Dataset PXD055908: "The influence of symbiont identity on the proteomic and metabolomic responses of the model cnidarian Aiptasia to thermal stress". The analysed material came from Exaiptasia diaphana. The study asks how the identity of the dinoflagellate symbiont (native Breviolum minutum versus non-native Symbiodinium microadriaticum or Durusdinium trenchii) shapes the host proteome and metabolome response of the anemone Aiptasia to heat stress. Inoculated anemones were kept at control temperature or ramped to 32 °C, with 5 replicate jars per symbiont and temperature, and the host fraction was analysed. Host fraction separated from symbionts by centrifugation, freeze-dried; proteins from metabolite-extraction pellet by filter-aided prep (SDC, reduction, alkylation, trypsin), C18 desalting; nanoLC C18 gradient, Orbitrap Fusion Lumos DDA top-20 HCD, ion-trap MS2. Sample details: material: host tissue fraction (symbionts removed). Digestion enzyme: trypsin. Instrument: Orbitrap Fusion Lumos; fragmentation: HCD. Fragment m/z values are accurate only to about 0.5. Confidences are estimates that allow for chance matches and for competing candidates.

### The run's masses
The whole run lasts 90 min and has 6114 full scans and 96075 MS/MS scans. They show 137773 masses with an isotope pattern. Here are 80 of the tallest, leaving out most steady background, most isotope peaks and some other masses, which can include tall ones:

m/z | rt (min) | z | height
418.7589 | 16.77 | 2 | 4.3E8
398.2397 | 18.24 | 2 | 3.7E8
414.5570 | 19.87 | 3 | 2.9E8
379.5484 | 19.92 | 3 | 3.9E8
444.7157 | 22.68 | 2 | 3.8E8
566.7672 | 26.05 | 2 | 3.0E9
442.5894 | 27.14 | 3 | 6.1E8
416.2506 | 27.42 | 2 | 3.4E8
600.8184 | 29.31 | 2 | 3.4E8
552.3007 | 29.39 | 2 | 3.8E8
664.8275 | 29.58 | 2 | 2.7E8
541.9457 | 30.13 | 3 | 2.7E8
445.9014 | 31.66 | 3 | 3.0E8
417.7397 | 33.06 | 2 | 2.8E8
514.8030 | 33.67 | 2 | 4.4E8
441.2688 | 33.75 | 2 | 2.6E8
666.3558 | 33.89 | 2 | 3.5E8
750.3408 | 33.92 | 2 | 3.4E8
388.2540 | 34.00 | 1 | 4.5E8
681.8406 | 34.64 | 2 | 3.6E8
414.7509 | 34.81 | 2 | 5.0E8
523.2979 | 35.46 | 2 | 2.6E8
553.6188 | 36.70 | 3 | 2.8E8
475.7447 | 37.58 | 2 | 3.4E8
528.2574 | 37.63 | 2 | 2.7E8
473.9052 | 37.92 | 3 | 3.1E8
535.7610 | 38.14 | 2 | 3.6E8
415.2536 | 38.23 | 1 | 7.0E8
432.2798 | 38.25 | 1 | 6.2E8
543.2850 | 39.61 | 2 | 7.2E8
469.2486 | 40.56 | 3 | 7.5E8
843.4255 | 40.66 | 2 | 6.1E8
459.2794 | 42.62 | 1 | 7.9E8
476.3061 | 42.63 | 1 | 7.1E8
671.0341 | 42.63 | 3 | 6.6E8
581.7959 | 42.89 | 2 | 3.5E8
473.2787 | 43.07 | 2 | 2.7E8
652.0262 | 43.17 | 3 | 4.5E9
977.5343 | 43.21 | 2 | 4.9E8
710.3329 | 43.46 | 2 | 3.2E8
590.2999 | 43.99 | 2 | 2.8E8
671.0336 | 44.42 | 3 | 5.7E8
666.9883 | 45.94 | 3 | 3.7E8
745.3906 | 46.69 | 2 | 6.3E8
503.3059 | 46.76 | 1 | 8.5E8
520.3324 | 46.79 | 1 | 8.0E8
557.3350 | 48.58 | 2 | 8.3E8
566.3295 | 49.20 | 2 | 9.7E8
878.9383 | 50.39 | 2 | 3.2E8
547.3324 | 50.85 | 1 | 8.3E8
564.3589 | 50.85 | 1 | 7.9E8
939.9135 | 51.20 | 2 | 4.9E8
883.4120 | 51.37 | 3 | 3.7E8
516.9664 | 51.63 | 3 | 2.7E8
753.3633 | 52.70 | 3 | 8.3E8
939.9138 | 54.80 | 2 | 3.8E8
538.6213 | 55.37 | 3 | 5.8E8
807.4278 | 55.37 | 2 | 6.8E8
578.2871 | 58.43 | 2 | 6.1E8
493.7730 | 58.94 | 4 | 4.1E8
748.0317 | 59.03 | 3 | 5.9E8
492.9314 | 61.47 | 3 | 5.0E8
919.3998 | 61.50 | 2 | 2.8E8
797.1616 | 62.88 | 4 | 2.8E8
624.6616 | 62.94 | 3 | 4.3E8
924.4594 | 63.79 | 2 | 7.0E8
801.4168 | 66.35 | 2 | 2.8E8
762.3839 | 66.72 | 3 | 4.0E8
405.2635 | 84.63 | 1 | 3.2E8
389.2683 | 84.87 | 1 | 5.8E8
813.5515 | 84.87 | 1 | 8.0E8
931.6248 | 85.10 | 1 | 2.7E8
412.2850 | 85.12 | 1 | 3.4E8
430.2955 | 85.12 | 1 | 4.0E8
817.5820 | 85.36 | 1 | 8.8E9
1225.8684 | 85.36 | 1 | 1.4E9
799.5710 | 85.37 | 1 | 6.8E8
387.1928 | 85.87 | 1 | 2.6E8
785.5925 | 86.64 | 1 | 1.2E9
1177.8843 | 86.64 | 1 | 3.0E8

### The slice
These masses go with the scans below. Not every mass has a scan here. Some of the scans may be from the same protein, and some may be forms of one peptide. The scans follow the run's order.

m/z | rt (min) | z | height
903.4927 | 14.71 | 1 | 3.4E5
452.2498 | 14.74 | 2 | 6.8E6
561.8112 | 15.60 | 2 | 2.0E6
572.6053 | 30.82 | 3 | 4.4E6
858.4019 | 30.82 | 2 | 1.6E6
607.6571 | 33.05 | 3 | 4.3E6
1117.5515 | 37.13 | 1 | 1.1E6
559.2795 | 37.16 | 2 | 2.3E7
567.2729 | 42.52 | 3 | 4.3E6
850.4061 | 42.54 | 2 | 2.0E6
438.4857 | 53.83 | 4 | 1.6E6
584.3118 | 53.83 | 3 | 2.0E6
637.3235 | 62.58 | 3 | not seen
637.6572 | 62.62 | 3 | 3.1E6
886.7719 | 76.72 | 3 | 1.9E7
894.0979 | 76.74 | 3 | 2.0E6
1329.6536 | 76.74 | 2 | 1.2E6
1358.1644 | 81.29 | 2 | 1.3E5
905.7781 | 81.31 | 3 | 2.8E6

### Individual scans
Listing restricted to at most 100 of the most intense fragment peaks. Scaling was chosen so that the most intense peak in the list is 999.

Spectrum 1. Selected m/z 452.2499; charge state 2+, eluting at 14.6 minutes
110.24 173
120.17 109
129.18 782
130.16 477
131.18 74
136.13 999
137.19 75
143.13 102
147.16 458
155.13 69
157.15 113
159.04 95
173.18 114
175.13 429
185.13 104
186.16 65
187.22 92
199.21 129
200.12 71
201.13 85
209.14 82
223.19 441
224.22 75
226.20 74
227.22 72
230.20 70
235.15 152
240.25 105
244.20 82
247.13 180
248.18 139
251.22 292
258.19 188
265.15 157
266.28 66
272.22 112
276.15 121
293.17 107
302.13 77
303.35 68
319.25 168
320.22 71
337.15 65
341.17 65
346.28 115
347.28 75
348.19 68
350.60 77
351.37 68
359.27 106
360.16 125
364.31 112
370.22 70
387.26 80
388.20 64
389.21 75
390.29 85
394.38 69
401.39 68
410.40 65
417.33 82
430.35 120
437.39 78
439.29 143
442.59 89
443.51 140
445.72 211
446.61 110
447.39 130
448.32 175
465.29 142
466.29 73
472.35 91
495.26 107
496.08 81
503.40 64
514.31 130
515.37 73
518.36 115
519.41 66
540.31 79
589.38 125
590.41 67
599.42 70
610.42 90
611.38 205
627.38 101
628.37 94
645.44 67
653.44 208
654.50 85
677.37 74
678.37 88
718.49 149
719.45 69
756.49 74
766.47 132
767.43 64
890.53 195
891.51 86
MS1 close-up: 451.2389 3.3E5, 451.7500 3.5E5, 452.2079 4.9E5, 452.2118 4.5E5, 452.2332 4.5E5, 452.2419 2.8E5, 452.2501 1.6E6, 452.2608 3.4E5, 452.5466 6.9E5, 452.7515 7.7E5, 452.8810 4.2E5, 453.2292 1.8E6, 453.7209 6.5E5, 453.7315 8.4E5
Proposed peptides:
1) HILTYEK, probability 0.99
Explained peaks: y1-H2O 129.18; Y immonium 136.13; y1 147.16; a2 223.19; b2 251.22; y2-H2O 258.19; y2 276.15; b3-H2O 346.28; b3 364.31; y3 439.29; parent-H2O++ 443.51; b4-H2O 447.39; b4 465.29; y4 540.31; b5-H2O 610.42; y5 653.44; y5 isotope 654.50; y6 766.47; y6 isotope 767.43

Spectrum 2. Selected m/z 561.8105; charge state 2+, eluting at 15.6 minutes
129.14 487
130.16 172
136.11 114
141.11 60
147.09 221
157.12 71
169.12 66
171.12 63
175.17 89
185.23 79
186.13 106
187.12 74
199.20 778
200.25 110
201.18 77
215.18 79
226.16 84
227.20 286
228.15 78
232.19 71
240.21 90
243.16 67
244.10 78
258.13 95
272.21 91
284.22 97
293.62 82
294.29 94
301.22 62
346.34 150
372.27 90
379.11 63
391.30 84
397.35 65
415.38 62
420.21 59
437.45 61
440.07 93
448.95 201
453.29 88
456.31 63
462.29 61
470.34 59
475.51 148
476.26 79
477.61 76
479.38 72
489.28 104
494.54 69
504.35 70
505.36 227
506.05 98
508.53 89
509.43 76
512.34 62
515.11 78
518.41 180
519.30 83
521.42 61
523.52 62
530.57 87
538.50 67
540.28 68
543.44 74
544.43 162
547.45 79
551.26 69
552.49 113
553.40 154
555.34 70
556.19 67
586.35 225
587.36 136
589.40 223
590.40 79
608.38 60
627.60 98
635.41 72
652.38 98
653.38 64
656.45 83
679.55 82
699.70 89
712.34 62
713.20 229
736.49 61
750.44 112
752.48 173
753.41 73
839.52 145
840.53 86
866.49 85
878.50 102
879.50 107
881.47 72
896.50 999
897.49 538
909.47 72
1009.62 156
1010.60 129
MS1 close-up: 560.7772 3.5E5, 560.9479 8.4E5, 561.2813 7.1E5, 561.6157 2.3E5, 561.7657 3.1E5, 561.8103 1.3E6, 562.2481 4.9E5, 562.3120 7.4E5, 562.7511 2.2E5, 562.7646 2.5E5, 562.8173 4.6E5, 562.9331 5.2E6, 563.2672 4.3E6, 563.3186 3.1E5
Proposed peptides:
1) LLGSYAGDKAK, probability 0.99
Explained peaks: y1-H2O 129.14; Y immonium 136.11; y1 147.09; a2 199.20; b2 227.20; b3 284.22; y3 346.34; y9++ 448.95; y10++ 505.36; y5 518.41; y5 isotope 519.30; y6 589.40; y6 isotope 590.40; y7 752.48; y7 isotope 753.41; y8 839.52; y8 isotope 840.53; y9-H2O 878.50; y9-NH3 879.50; y9 896.50; y9 isotope 897.49; y10 1009.62

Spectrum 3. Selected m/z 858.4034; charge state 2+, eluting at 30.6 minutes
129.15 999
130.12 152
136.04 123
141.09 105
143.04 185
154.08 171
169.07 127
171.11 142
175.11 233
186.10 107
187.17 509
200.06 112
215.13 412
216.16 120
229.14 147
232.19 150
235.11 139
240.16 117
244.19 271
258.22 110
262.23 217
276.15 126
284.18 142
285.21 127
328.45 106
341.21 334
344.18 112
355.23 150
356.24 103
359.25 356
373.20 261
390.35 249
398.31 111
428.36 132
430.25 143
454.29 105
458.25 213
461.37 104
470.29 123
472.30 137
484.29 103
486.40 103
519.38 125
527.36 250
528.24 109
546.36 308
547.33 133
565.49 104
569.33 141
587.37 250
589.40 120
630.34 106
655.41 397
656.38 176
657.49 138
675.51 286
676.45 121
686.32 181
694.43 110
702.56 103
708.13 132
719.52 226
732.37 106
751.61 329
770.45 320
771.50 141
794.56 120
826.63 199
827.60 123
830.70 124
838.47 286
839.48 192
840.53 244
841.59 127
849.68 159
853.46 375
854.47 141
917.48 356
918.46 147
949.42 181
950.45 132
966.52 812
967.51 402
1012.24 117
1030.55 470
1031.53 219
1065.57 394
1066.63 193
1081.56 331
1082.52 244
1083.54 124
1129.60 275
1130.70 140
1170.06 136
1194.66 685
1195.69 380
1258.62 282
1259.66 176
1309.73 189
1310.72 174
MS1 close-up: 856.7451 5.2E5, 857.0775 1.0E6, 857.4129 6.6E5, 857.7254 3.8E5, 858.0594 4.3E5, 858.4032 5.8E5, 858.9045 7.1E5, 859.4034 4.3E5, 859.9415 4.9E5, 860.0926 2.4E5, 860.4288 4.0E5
Proposed peptides:
1) DVSGVEVLM[Oxidation]DQHQSR, probability 0.99
Explained peaks: y1 175.11; a2 187.17; b2 215.13; y2-H2O 244.19; y2 262.23; b3-H2O 284.18; b4-H2O 341.21; b4 359.25; y3 390.35; a5 430.25; b5 458.25; y4 527.36; y4 isotope 528.24; y9++ 565.49; b6-H2O 569.33; b6 587.37; y5 655.41; y5 isotope 656.38; b7 686.32; y12++ 708.13; y13++ 751.61; y6 770.45; y6 isotope 771.50; parent-H2O++ 849.68; y7 917.48; y7 isotope 918.46; y8 1030.55; y8 isotope 1031.53; y9 1129.60; y9 isotope 1130.70; y10 1258.62; y10 isotope 1259.66

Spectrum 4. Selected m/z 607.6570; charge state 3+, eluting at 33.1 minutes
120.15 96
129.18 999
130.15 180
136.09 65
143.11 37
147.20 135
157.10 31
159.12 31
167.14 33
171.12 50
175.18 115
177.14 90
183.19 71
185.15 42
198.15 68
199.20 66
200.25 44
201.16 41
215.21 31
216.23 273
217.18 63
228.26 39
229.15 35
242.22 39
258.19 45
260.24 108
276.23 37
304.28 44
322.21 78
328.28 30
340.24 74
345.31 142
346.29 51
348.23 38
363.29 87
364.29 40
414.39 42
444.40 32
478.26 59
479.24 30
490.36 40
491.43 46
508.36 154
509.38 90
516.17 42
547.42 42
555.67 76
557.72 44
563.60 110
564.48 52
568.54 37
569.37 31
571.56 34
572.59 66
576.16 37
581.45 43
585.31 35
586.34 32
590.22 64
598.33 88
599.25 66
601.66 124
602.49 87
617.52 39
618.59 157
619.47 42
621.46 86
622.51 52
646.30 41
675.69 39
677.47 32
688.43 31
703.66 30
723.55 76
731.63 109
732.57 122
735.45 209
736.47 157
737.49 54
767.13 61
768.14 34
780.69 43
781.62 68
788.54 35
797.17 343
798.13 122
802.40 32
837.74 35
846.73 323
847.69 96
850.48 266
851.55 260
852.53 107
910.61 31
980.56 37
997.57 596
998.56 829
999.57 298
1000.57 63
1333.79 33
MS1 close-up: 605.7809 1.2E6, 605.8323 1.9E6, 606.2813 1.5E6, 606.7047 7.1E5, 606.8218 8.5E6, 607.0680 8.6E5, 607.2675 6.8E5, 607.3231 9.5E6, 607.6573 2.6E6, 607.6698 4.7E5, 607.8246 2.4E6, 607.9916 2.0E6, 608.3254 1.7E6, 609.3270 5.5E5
Proposed peptides:
1) KVEIDGREESFNGVIK via the M+1 peak, probability 0.99
Explained peaks: F immonium 120.15; y1-H2O 129.18; y1 147.20; b2 228.26; y2-H2O 242.22; y2 260.24; b3-NH3 340.24; b10-H2O++ 563.60; b5 585.31; parent-H2O+++ 601.66; y11++ 618.59; y6 677.47; b13++ 731.63; y13++ 732.57; y14++ 797.17; y15++ 846.73

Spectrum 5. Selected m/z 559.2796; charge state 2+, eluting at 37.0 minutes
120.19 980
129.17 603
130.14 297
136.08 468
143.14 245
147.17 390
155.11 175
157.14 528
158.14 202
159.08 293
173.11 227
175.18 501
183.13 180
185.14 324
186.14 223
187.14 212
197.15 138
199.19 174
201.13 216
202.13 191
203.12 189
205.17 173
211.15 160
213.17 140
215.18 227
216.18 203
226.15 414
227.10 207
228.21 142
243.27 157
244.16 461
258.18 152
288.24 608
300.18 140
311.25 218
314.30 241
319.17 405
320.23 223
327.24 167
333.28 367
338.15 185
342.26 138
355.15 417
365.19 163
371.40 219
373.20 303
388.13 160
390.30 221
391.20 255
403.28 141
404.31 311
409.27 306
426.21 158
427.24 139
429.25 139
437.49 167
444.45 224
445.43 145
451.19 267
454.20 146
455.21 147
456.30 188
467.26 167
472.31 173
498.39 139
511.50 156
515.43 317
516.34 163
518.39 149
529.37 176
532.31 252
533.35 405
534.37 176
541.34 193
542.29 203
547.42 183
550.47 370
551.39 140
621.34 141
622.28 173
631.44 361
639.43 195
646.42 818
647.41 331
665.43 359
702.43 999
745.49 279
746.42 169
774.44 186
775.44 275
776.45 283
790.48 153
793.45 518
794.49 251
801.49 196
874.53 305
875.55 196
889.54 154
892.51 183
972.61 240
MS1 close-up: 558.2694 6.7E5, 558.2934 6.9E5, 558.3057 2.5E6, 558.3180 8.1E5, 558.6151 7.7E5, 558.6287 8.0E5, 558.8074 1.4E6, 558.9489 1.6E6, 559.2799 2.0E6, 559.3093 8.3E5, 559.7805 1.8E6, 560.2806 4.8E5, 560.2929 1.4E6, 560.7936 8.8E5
Proposed peptides:
1) ENEVIEAWK, probability 0.99
Explained peaks: y1-H2O 129.17; y1 147.17; W immonium 159.08; b2-H2O 226.15; b2 244.16; y2 333.28; b3-H2O 355.15; b3 373.20; y3 404.31; b4-NH3 455.21; b4 472.31; y4 533.35; y4 isotope 534.37; parent-H2O++ 550.47; y5 646.42; y5 isotope 647.41; y6 745.49; y6 isotope 746.42; y7 874.53; y7 isotope 875.55

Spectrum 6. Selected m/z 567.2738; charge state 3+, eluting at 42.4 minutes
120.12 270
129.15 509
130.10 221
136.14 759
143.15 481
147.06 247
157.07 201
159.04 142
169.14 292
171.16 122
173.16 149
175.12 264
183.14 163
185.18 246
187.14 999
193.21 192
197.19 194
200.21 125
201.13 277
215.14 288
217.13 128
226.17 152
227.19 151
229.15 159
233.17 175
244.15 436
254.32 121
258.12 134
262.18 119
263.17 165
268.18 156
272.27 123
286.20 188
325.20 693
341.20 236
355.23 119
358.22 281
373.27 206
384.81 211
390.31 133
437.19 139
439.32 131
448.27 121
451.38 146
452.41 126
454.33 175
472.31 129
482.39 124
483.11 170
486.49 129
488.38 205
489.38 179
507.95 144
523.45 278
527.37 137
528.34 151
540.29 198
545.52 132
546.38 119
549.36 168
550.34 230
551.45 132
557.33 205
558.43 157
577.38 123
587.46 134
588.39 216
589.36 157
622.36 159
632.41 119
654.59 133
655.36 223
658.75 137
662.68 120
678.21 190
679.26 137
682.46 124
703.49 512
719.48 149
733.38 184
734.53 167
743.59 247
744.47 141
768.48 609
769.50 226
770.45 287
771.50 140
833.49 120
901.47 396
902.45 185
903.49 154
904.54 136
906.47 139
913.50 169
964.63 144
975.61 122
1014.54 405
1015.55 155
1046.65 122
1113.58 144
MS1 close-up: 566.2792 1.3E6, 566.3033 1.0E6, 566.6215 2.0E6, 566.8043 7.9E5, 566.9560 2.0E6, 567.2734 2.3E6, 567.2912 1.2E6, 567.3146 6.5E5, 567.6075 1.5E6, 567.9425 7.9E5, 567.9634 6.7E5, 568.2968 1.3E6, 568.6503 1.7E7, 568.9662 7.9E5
Against scan 3, this peptide measures about 15.99 Da lighter. Recurring here: scan 3's b2, y1, y2, y3, y4, y5 and y6. Moved by the same mass, divided by the ion's charge: that scan's y7 to 901.47, y8 to 1014.54, y9 to 1113.58, y9++ to 557.33, y13++ to 743.59.
Proposed peptides:
1) DVSGVEVLMDQHQSR, probability 0.99
Explained peaks: y1 175.12; a2 187.14; b2 215.14; y2-H2O 244.15; y2 262.18; b4-H2O 341.20; y3-NH3 373.27; y3 390.31; y7++ 451.38; y8++ 507.95; b10++ 523.45; y4 527.37; y9++ 557.33; b11++ or b6 587.46; y5 655.36; y13++ 743.59; y6 770.45; y6 isotope 771.50; y7 901.47; y7 isotope 902.45; y8 1014.54; y8 isotope 1015.55; y9 1113.58

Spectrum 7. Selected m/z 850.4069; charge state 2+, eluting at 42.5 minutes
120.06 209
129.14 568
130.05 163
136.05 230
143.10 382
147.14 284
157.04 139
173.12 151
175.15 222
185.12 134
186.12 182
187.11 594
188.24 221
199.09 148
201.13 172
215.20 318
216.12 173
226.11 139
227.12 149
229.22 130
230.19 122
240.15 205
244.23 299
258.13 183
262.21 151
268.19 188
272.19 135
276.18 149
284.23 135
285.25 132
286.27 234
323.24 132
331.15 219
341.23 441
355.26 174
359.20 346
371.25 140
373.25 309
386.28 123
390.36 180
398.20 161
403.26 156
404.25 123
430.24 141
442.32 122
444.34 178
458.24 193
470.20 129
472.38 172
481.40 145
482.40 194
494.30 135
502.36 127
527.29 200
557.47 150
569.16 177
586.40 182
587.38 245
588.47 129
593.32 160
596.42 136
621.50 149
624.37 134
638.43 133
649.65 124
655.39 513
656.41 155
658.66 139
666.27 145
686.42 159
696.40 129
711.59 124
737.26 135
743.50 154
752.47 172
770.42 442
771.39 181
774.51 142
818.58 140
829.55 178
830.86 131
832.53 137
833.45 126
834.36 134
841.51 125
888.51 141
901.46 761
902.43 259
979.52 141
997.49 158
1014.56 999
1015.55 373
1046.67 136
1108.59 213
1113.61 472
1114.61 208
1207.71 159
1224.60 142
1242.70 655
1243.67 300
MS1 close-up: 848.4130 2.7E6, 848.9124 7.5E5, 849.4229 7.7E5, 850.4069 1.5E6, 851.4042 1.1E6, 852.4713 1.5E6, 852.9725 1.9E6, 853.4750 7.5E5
The same neutral mass as scan 6, in a different charge state and at about the same time. Shared peaks include that scan's y4, y5, y6, y7, y8, y9, y9++ and y13++.
Proposed peptides:
1) DVSGVEVLMDQHQSR, probability 0.99
Explained peaks: y1 175.15; a2 187.11; b2 215.20; y2-H2O 244.23; y2 262.21; b3-H2O 284.23; b4-H2O 341.23; b4 359.20; y3-NH3 373.25; y3 390.36; a5 430.24; b5 458.24; y4 527.29; y9++ 557.47; b6 587.38; y5 655.39; y5 isotope 656.41; b7 686.42; y13++ 743.50; y6 770.42; y6 isotope 771.39; parent-H2O++ 841.51; y7 901.46; y7 isotope 902.43; y8-NH3 997.49; y8 1014.56; y8 isotope 1015.55; y9 1113.61; y9 isotope 1114.61; y10-H2O 1224.60; y10 1242.70; y10 isotope 1243.67

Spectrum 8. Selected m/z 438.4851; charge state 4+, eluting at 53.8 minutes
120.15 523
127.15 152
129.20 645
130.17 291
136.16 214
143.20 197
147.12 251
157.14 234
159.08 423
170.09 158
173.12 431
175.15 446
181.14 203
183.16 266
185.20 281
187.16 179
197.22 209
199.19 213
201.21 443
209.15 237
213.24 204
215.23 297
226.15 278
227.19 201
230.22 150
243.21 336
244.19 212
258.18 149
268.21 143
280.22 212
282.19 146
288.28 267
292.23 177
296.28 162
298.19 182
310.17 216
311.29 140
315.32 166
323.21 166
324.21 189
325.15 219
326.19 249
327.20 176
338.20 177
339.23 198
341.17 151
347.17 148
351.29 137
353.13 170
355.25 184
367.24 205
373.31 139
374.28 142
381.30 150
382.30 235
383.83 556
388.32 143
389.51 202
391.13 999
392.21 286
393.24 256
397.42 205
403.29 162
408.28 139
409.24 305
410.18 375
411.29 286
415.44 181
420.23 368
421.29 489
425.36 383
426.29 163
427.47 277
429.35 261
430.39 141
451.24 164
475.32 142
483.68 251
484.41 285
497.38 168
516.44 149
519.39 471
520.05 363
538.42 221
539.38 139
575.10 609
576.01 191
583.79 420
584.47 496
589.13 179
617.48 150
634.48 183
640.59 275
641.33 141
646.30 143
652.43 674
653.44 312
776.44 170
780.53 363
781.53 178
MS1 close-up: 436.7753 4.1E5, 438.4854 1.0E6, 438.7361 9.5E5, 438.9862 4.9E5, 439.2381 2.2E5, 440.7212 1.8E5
Proposed peptides:
1) ENEVIEAWKNLHLR, probability 0.99
Explained peaks: W immonium 159.08; y1 175.15; y2 288.28; b3 373.31; y3 425.36; y8++ 519.39; y4 538.42; y9++ 583.79; y10++ 640.59; y5 652.43; y5 isotope 653.44; y6 780.53; y6 isotope 781.53

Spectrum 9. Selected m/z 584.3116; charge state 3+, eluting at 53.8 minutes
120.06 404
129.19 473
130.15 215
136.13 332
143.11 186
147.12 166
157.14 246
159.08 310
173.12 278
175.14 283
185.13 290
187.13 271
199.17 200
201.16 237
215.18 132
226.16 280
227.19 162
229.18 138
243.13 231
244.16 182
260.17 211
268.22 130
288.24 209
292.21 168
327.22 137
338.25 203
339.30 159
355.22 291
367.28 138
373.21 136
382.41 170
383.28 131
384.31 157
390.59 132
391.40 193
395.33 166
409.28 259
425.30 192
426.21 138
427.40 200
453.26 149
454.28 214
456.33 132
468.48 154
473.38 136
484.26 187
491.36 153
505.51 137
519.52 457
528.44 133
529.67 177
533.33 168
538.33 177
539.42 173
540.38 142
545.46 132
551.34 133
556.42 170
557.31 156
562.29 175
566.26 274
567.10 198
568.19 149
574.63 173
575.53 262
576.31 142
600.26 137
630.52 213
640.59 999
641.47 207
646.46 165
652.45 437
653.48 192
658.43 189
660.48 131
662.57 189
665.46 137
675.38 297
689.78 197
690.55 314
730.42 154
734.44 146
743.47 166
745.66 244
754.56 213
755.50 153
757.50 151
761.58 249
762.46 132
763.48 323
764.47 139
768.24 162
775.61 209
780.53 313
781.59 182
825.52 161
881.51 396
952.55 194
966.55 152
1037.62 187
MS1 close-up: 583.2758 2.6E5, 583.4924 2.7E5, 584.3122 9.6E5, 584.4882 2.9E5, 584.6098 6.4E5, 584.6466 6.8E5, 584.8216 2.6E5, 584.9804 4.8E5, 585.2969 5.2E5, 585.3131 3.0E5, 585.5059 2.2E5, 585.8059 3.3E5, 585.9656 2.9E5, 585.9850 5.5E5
Same neutral mass as scan 8, in a different charge state and at about the same time. Recurring here: that scan's y1, y2, y3, y4, y5, y6, y8++ and y10++.
Proposed peptides:
1) ENEVIEAWKNLHLR, probability 0.99
Explained peaks: W immonium 159.08; y1 175.14; b2-H2O 226.16; y2 288.24; b3 373.21; y3 425.30; y8++ 519.52; y4 538.33; y10++ 640.59; y5 652.45; y5 isotope 653.48; y12++ 754.56; y6-NH3 763.48; y6-NH3 isotope 764.47; y6 780.53; y6 isotope 781.59; y7 966.55; y8 1037.62

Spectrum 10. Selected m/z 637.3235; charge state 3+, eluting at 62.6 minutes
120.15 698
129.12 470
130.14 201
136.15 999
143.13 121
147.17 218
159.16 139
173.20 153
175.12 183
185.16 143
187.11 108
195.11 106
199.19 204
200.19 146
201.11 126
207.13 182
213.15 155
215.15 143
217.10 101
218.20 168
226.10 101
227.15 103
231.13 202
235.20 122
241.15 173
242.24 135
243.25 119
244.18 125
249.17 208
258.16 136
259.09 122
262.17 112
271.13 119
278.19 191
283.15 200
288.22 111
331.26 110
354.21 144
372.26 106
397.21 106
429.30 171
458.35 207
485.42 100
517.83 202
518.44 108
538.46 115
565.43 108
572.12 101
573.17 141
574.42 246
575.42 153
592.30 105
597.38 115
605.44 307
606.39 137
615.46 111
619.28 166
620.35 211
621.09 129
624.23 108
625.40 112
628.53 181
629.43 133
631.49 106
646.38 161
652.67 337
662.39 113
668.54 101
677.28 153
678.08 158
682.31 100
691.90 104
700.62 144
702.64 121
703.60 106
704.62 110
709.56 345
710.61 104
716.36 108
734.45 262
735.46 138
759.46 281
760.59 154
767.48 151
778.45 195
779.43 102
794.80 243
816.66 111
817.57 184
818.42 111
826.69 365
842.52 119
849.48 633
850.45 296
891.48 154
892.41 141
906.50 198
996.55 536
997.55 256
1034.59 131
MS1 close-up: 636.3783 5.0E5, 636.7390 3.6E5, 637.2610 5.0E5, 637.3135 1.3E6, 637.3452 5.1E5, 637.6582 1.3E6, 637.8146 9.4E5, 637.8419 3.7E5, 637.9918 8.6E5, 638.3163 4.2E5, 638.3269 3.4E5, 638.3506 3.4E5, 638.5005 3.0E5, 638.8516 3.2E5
Proposed peptides:
1) EESFNGVIKM[Oxidation]GEELLAK, probability 0.99
Explained peaks: F immonium 120.15; y1-H2O 129.12; y1 147.17; y2 218.20; a2 231.13; b2-H2O 241.15; y3 331.26; y9++ 517.83; y10++ 574.42; y11++ 624.23; y12++ 652.67; y13++ 709.56; y7 759.46; y7 isotope 760.59; y15++ 826.69; y8 906.50; y9 1034.59

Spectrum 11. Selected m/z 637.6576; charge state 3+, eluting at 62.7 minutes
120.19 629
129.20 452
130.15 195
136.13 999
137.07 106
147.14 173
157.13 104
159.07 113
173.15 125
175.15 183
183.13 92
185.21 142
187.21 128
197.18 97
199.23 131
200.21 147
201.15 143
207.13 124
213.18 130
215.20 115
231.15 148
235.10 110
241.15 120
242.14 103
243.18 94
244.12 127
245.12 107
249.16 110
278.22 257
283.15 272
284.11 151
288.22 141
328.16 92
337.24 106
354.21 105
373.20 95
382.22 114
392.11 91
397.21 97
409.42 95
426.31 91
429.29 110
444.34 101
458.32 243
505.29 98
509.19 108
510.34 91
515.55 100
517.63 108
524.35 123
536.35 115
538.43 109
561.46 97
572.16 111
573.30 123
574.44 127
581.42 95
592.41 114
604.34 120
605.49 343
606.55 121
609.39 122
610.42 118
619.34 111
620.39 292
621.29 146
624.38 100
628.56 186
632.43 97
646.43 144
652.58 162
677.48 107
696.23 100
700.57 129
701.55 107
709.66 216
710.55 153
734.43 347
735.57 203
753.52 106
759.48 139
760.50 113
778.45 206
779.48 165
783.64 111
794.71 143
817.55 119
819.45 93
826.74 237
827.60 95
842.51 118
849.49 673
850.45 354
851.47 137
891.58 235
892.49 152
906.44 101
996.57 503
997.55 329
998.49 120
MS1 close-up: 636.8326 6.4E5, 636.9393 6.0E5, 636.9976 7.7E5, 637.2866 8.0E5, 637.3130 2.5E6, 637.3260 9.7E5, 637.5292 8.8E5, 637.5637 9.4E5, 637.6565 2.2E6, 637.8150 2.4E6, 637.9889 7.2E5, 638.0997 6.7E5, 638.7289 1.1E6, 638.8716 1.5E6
Proposed peptides:
1) EESFNGVIKM[Oxidation]GEELLAK via the M+1 peak, probability 0.98
Explained peaks: F immonium 120.19; y1-H2O 129.20; y1 147.14; a2 231.15; y4 444.34; y5 573.30; y10++ 574.44; y12++ 652.58; y13++ 709.66; y7 759.48; y15++ 826.74; y8 906.44

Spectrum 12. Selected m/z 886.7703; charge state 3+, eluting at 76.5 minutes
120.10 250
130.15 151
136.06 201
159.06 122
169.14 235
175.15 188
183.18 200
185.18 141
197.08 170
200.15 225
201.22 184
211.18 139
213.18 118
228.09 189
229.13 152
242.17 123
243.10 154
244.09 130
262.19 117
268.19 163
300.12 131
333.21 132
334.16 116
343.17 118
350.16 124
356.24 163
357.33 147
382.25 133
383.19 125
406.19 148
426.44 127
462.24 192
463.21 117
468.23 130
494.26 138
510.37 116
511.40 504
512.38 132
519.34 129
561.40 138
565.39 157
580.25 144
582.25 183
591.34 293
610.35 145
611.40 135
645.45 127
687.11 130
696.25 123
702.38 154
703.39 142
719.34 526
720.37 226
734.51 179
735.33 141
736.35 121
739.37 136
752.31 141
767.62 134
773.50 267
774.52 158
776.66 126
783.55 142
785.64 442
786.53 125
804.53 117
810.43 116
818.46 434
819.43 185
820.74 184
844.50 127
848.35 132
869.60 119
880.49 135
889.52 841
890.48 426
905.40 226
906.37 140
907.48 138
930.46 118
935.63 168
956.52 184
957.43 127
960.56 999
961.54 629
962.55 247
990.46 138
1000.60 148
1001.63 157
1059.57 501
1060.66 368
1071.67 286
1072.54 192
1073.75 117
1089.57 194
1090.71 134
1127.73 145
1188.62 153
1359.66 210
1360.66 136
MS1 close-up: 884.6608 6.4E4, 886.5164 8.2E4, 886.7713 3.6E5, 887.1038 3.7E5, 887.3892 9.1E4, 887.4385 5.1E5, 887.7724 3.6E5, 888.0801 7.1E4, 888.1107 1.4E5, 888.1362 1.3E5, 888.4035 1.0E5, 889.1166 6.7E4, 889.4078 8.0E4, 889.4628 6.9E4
Proposed peptides:
1) NLQSFEADLAPLGNEVAAVQEEASR, probability 0.99
Explained peaks: F immonium 120.10; y1 175.15; a2 200.15; b2-NH3 211.18; b2 228.09; y2 262.19; y3 333.21; b3 356.24; y4 462.24; y5 591.34; b6-NH3 or y6-NH3 702.38; y6 or b6 719.34; y15++ 785.64; y7 818.46; y7 isotope 819.43; y8 889.52; y8 isotope 890.48; b8 905.40; b8 isotope 906.37; y9 960.56; y9 isotope 961.54; y10 1059.57; y10 isotope 1060.66; b10 1089.57; b10 isotope 1090.71; y11 1188.62; y13 1359.66; y13 isotope 1360.66

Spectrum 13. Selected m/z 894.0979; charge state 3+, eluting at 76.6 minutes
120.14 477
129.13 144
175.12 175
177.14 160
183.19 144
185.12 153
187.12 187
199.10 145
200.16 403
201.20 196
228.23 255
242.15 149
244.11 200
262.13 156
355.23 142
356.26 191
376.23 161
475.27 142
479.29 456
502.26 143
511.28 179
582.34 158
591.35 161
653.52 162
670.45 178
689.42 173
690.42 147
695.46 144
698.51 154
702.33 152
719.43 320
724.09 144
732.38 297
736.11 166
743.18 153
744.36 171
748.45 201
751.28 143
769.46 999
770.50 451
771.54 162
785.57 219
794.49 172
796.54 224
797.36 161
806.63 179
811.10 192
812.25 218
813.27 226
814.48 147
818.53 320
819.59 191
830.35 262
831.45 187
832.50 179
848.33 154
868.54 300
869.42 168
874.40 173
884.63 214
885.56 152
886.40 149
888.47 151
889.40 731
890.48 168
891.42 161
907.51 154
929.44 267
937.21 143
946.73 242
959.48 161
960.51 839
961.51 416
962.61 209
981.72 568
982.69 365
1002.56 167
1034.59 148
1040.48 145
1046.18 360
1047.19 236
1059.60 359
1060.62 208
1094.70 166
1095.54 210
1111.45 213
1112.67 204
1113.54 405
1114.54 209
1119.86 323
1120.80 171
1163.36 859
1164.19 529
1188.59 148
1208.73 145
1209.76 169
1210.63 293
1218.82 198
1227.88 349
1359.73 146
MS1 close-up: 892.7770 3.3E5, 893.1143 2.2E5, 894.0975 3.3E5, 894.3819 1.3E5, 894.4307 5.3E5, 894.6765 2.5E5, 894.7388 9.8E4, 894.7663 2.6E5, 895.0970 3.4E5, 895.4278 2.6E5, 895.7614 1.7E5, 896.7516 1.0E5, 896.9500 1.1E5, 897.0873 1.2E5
Against scan 12, this peptide measures about 21.98 Da heavier. Recurring here: that scan's y5, y7, y8, y9, y10, y11, y13 and y15++.
Proposed peptides:
1) NLQSFEADLAPLGNEVAAVQEEASR and a sodium ion in place of a proton (+21.982 Da), position not fixed by the fragments, probability 0.90
Explained peaks: F immonium 120.14; y1 175.12; a2 200.16; b2 228.23; y2 262.13; b3 356.26; y5 591.35; y6 or b6 719.43; y15++ 785.57; y7 818.53; y7 isotope 819.59; y8 889.40; y8 isotope 890.48; y9 960.51; y9 isotope 961.51; y19++ or b19++ 981.72; b9 1040.48; y20++ 1046.18; y10 1059.60; y10 isotope 1060.62; y21++ 1119.86; y22++ 1163.36; y11 1188.59; b11 1208.73; y13 1359.73

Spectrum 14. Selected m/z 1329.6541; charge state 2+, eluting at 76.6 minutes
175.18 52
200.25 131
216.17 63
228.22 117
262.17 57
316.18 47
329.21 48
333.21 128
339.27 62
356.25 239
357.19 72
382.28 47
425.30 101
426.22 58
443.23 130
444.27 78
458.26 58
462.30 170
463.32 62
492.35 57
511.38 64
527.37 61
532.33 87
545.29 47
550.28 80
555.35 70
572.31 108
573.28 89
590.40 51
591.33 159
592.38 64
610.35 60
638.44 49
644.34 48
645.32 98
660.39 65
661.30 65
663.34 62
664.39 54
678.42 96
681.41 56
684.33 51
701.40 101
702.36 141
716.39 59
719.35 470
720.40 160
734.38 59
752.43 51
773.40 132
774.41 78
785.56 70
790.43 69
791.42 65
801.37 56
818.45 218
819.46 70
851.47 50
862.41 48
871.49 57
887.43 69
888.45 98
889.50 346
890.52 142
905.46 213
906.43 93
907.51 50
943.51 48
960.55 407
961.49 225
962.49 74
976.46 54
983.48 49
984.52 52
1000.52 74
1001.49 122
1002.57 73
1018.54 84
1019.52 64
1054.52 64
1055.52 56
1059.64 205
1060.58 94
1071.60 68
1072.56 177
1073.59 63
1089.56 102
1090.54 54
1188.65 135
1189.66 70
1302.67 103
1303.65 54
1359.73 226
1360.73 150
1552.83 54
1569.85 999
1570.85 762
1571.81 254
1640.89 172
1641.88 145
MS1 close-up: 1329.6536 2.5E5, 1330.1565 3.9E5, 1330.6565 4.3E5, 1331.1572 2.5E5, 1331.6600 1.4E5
Same neutral mass as scan 12, at another charge and at about the same time. The peaks in common include scan 12's y5, y7, y8, y9, y10, y11, y13 and y15++.
Proposed peptides:
1) NLQSFEADLAPLGNEVAAVQEEASR, probability 0.99
Explained peaks: y1 175.18; a2 200.25; b2 228.22; y2 262.17; y3-NH3 316.18; y3 333.21; b3-NH3 339.27; b3 356.25; b3 isotope 357.19; b4-H2O 425.30; b4 443.23; y4 462.30; y4 isotope 463.32; b5-H2O 572.31; b5 590.40; y5 591.33; y5 isotope 592.38; b6-H2O or y6-H2O 701.40; b6-NH3 or y6-NH3 702.36; y6 or b6 719.35; b7-NH3 773.40; b7-NH3 isotope 774.41; y15++ 785.56; b7 790.43; y7-NH3 801.37; y7 818.45; y7 isotope 819.46; y8-H2O 871.49; b8-H2O 887.43; b8-NH3 888.45; y8 889.50; y8 isotope 890.52; b8 905.46; b8 isotope 906.43; y9-NH3 943.51; y9 960.55; y9 isotope 961.49; b9-H2O 1000.52; b9-NH3 1001.49; b9-NH3 isotope 1002.57; b9 1018.54; b9 isotope 1019.52; y10 1059.64; y10 isotope 1060.58; b10-H2O 1071.60; b10-NH3 1072.56; b10-NH3 isotope 1073.59; b10 1089.56; b10 isotope 1090.54; y11 1188.65; y11 isotope 1189.66; y12 1302.67; y12 isotope 1303.65; y13 1359.73; y13 isotope 1360.73; y15-NH3 1552.83; y15 1569.85; y15 isotope 1570.85; y16 1640.89; y16 isotope 1641.88

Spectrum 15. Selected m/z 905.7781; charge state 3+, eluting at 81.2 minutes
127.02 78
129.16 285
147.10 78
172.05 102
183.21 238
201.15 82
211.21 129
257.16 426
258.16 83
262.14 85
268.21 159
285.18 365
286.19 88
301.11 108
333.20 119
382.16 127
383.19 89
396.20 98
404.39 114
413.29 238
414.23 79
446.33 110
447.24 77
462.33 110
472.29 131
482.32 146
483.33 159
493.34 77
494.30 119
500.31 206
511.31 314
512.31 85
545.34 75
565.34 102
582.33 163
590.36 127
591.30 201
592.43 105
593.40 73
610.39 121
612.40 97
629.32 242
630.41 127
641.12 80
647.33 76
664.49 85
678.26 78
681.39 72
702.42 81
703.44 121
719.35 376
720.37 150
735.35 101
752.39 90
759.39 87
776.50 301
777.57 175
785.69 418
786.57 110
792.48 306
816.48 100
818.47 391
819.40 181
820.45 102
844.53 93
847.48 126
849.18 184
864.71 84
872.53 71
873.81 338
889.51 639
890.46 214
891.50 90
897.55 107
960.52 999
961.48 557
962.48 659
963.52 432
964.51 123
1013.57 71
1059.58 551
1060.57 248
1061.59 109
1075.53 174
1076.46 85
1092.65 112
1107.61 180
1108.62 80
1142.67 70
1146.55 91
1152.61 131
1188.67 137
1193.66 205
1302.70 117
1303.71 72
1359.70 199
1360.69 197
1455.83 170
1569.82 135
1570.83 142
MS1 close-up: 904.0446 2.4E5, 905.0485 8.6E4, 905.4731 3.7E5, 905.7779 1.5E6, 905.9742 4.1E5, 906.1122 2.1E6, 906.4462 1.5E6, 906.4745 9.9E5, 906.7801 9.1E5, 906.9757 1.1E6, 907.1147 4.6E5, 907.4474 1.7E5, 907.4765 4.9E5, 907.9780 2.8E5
Relative to scan 14, this peptide measures about 57.02 Da heavier. The peaks in common include scan 14's y8, y9, y10, y11, y12, y13, y15 and y15++. Moved by the same mass: that scan's b2 to 285.18, b3 to 413.29, b4 to 500.31, b5 to 647.33, b7 to 847.48.
Proposed peptides:
1) [Carbamidomethyl]-NLQSFEADLAPLGNEVAAVQEEASR, probability 0.80
Explained peaks: b1 172.05; a2 257.16; y2 262.14; b2-NH3 268.21; b2 285.18; y3 333.20; b3-NH3 396.20; b3 413.29; b3 isotope 414.23; y4 462.33; b4-H2O 482.32; b4 500.31; y5 591.30; y5 isotope 592.43; b5-H2O 629.32; b5-H2O isotope 630.41; b5 647.33; y6 719.35; y6 isotope 720.37; b6-NH3 759.39; b6 776.50; b6 isotope 777.57; y15++ 785.69; y7 818.47; y7 isotope 819.40; b7 847.48; y8-NH3 872.53; y8 889.51; y8 isotope 890.46; y9 960.52; y9 isotope 961.48; b8 962.48; b8 isotope 963.52; y10 1059.58; y10 isotope 1060.57; b9 1075.53; b9 isotope 1076.46; b10 1146.55; y11 1188.67; y12 1302.70; y12 isotope 1303.71; y13 1359.70; y13 isotope 1360.69; y15 1569.82; y15 isotope 1570.83

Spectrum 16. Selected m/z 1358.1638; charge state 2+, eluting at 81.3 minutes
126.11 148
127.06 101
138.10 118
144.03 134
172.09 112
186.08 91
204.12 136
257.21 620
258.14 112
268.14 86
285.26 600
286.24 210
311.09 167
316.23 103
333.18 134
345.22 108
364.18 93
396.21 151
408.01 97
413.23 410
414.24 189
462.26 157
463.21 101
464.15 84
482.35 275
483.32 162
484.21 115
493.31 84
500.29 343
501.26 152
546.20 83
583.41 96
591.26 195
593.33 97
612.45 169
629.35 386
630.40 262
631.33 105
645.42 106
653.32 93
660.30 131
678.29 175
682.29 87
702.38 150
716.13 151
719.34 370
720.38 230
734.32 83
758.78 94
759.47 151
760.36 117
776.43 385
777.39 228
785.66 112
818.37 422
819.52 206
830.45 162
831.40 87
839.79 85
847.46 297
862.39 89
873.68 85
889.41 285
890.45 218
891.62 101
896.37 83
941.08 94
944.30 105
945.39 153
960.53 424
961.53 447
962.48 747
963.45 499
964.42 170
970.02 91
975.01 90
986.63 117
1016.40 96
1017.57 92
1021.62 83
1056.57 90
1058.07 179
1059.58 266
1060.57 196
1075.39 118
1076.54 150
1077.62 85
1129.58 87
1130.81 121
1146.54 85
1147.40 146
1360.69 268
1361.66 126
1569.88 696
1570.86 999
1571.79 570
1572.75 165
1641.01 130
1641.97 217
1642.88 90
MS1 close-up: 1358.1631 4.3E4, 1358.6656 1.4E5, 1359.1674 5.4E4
Against scan 14, this peptide measures about 57.02 Da heavier. The peaks in common include scan 14's y5, y7, y8, y9, y10, y15, y15++ and y16. Moved by the same mass: scan 14's b2 to 285.26, b3 to 413.23, b4 to 500.29, b7 to 847.46, b8 to 962.48.
Proposed peptides:
1) [Carbamidomethyl]-NLQSFEADLAPLGNEVAAVQEEASR, probability 0.85
Explained peaks: a1 144.03; b1 172.09; a2 257.21; b2-NH3 268.14; b2 285.26; y3-NH3 316.23; y3 333.18; b3-NH3 396.21; b3 413.23; y4 462.26; b4-H2O 482.35; b4 500.29; b4 isotope 501.26; y5 591.26; b5-H2O 629.35; y6-NH3 702.38; y6 719.34; b6-NH3 759.47; b6 776.43; b6 isotope 777.39; y15++ 785.66; y7 818.37; y7 isotope 819.52; b7-NH3 830.45; b7-NH3 isotope 831.40; b7 847.46; y8 889.41; b8-NH3 945.39; y9 960.53; y19-H2O++ 961.53; b8 962.48; b8 isotope 963.45; y10 1059.58; y10 isotope 1060.57; b10-NH3 1129.58; b10 1146.54; y15 1569.88; y16 1641.01

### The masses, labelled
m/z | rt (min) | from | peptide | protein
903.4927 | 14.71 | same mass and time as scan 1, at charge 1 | HILTYEK | Spectrin beta chain (A0A913X4F3)
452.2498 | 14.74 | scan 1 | HILTYEK | Spectrin beta chain (A0A913X4F3)
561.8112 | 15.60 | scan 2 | LLGSYAGDKAK | Spectrin beta chain (A0A913X4F3)
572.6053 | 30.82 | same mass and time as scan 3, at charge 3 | DVSGVEVLM[Oxidation]DQHQSR | Spectrin beta chain (A0A913X4F3)
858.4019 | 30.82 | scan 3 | DVSGVEVLM[Oxidation]DQHQSR | Spectrin beta chain (A0A913X4F3)
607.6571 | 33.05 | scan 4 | KVEIDGREESFNGVIK via the M+1 peak | Spectrin beta chain (A0A913X4F3)
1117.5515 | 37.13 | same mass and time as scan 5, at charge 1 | ENEVIEAWK | Spectrin beta chain (A0A913X4F3)
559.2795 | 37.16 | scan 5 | ENEVIEAWK | Spectrin beta chain (A0A913X4F3)
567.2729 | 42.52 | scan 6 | DVSGVEVLMDQHQSR | Spectrin beta chain (A0A913X4F3)
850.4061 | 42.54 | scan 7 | DVSGVEVLMDQHQSR | Spectrin beta chain (A0A913X4F3)
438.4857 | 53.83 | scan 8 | ENEVIEAWKNLHLR | Spectrin beta chain (A0A913X4F3)
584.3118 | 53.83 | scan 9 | ENEVIEAWKNLHLR | Spectrin beta chain (A0A913X4F3)
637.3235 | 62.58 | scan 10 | EESFNGVIKM[Oxidation]GEELLAK | Spectrin beta chain (A0A913X4F3)
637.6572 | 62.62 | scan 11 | EESFNGVIKM[Oxidation]GEELLAK via the M+1 peak | Spectrin beta chain (A0A913X4F3)
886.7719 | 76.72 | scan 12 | NLQSFEADLAPLGNEVAAVQEEASR | Spectrin beta chain (A0A913X4F3)
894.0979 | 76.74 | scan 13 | NLQSFEADLAPLGNEVAAVQEEASR + a sodium ion in place of a proton (+21.982 Da) (site open) | Spectrin beta chain (A0A913X4F3)
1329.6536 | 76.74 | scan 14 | NLQSFEADLAPLGNEVAAVQEEASR | Spectrin beta chain (A0A913X4F3)
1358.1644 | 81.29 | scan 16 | [Carbamidomethyl]-NLQSFEADLAPLGNEVAAVQEEASR | Spectrin beta chain (A0A913X4F3)
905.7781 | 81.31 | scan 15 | [Carbamidomethyl]-NLQSFEADLAPLGNEVAAVQEEASR (uncertain) | Spectrin beta chain (A0A913X4F3), if the peptide is right

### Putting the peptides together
- Scans 1, 2, 3, 4, 5, 6, 7, 8, 9, 10, 11, 12, 13, 14 and 16: 8 peptides of Spectrin beta chain (A0A913X4F3). These scans cover residues 1890-1925, 1931-1944, 1978-1984 and 1987-2025 of its 2353 residues. Scan 15 may belong here too.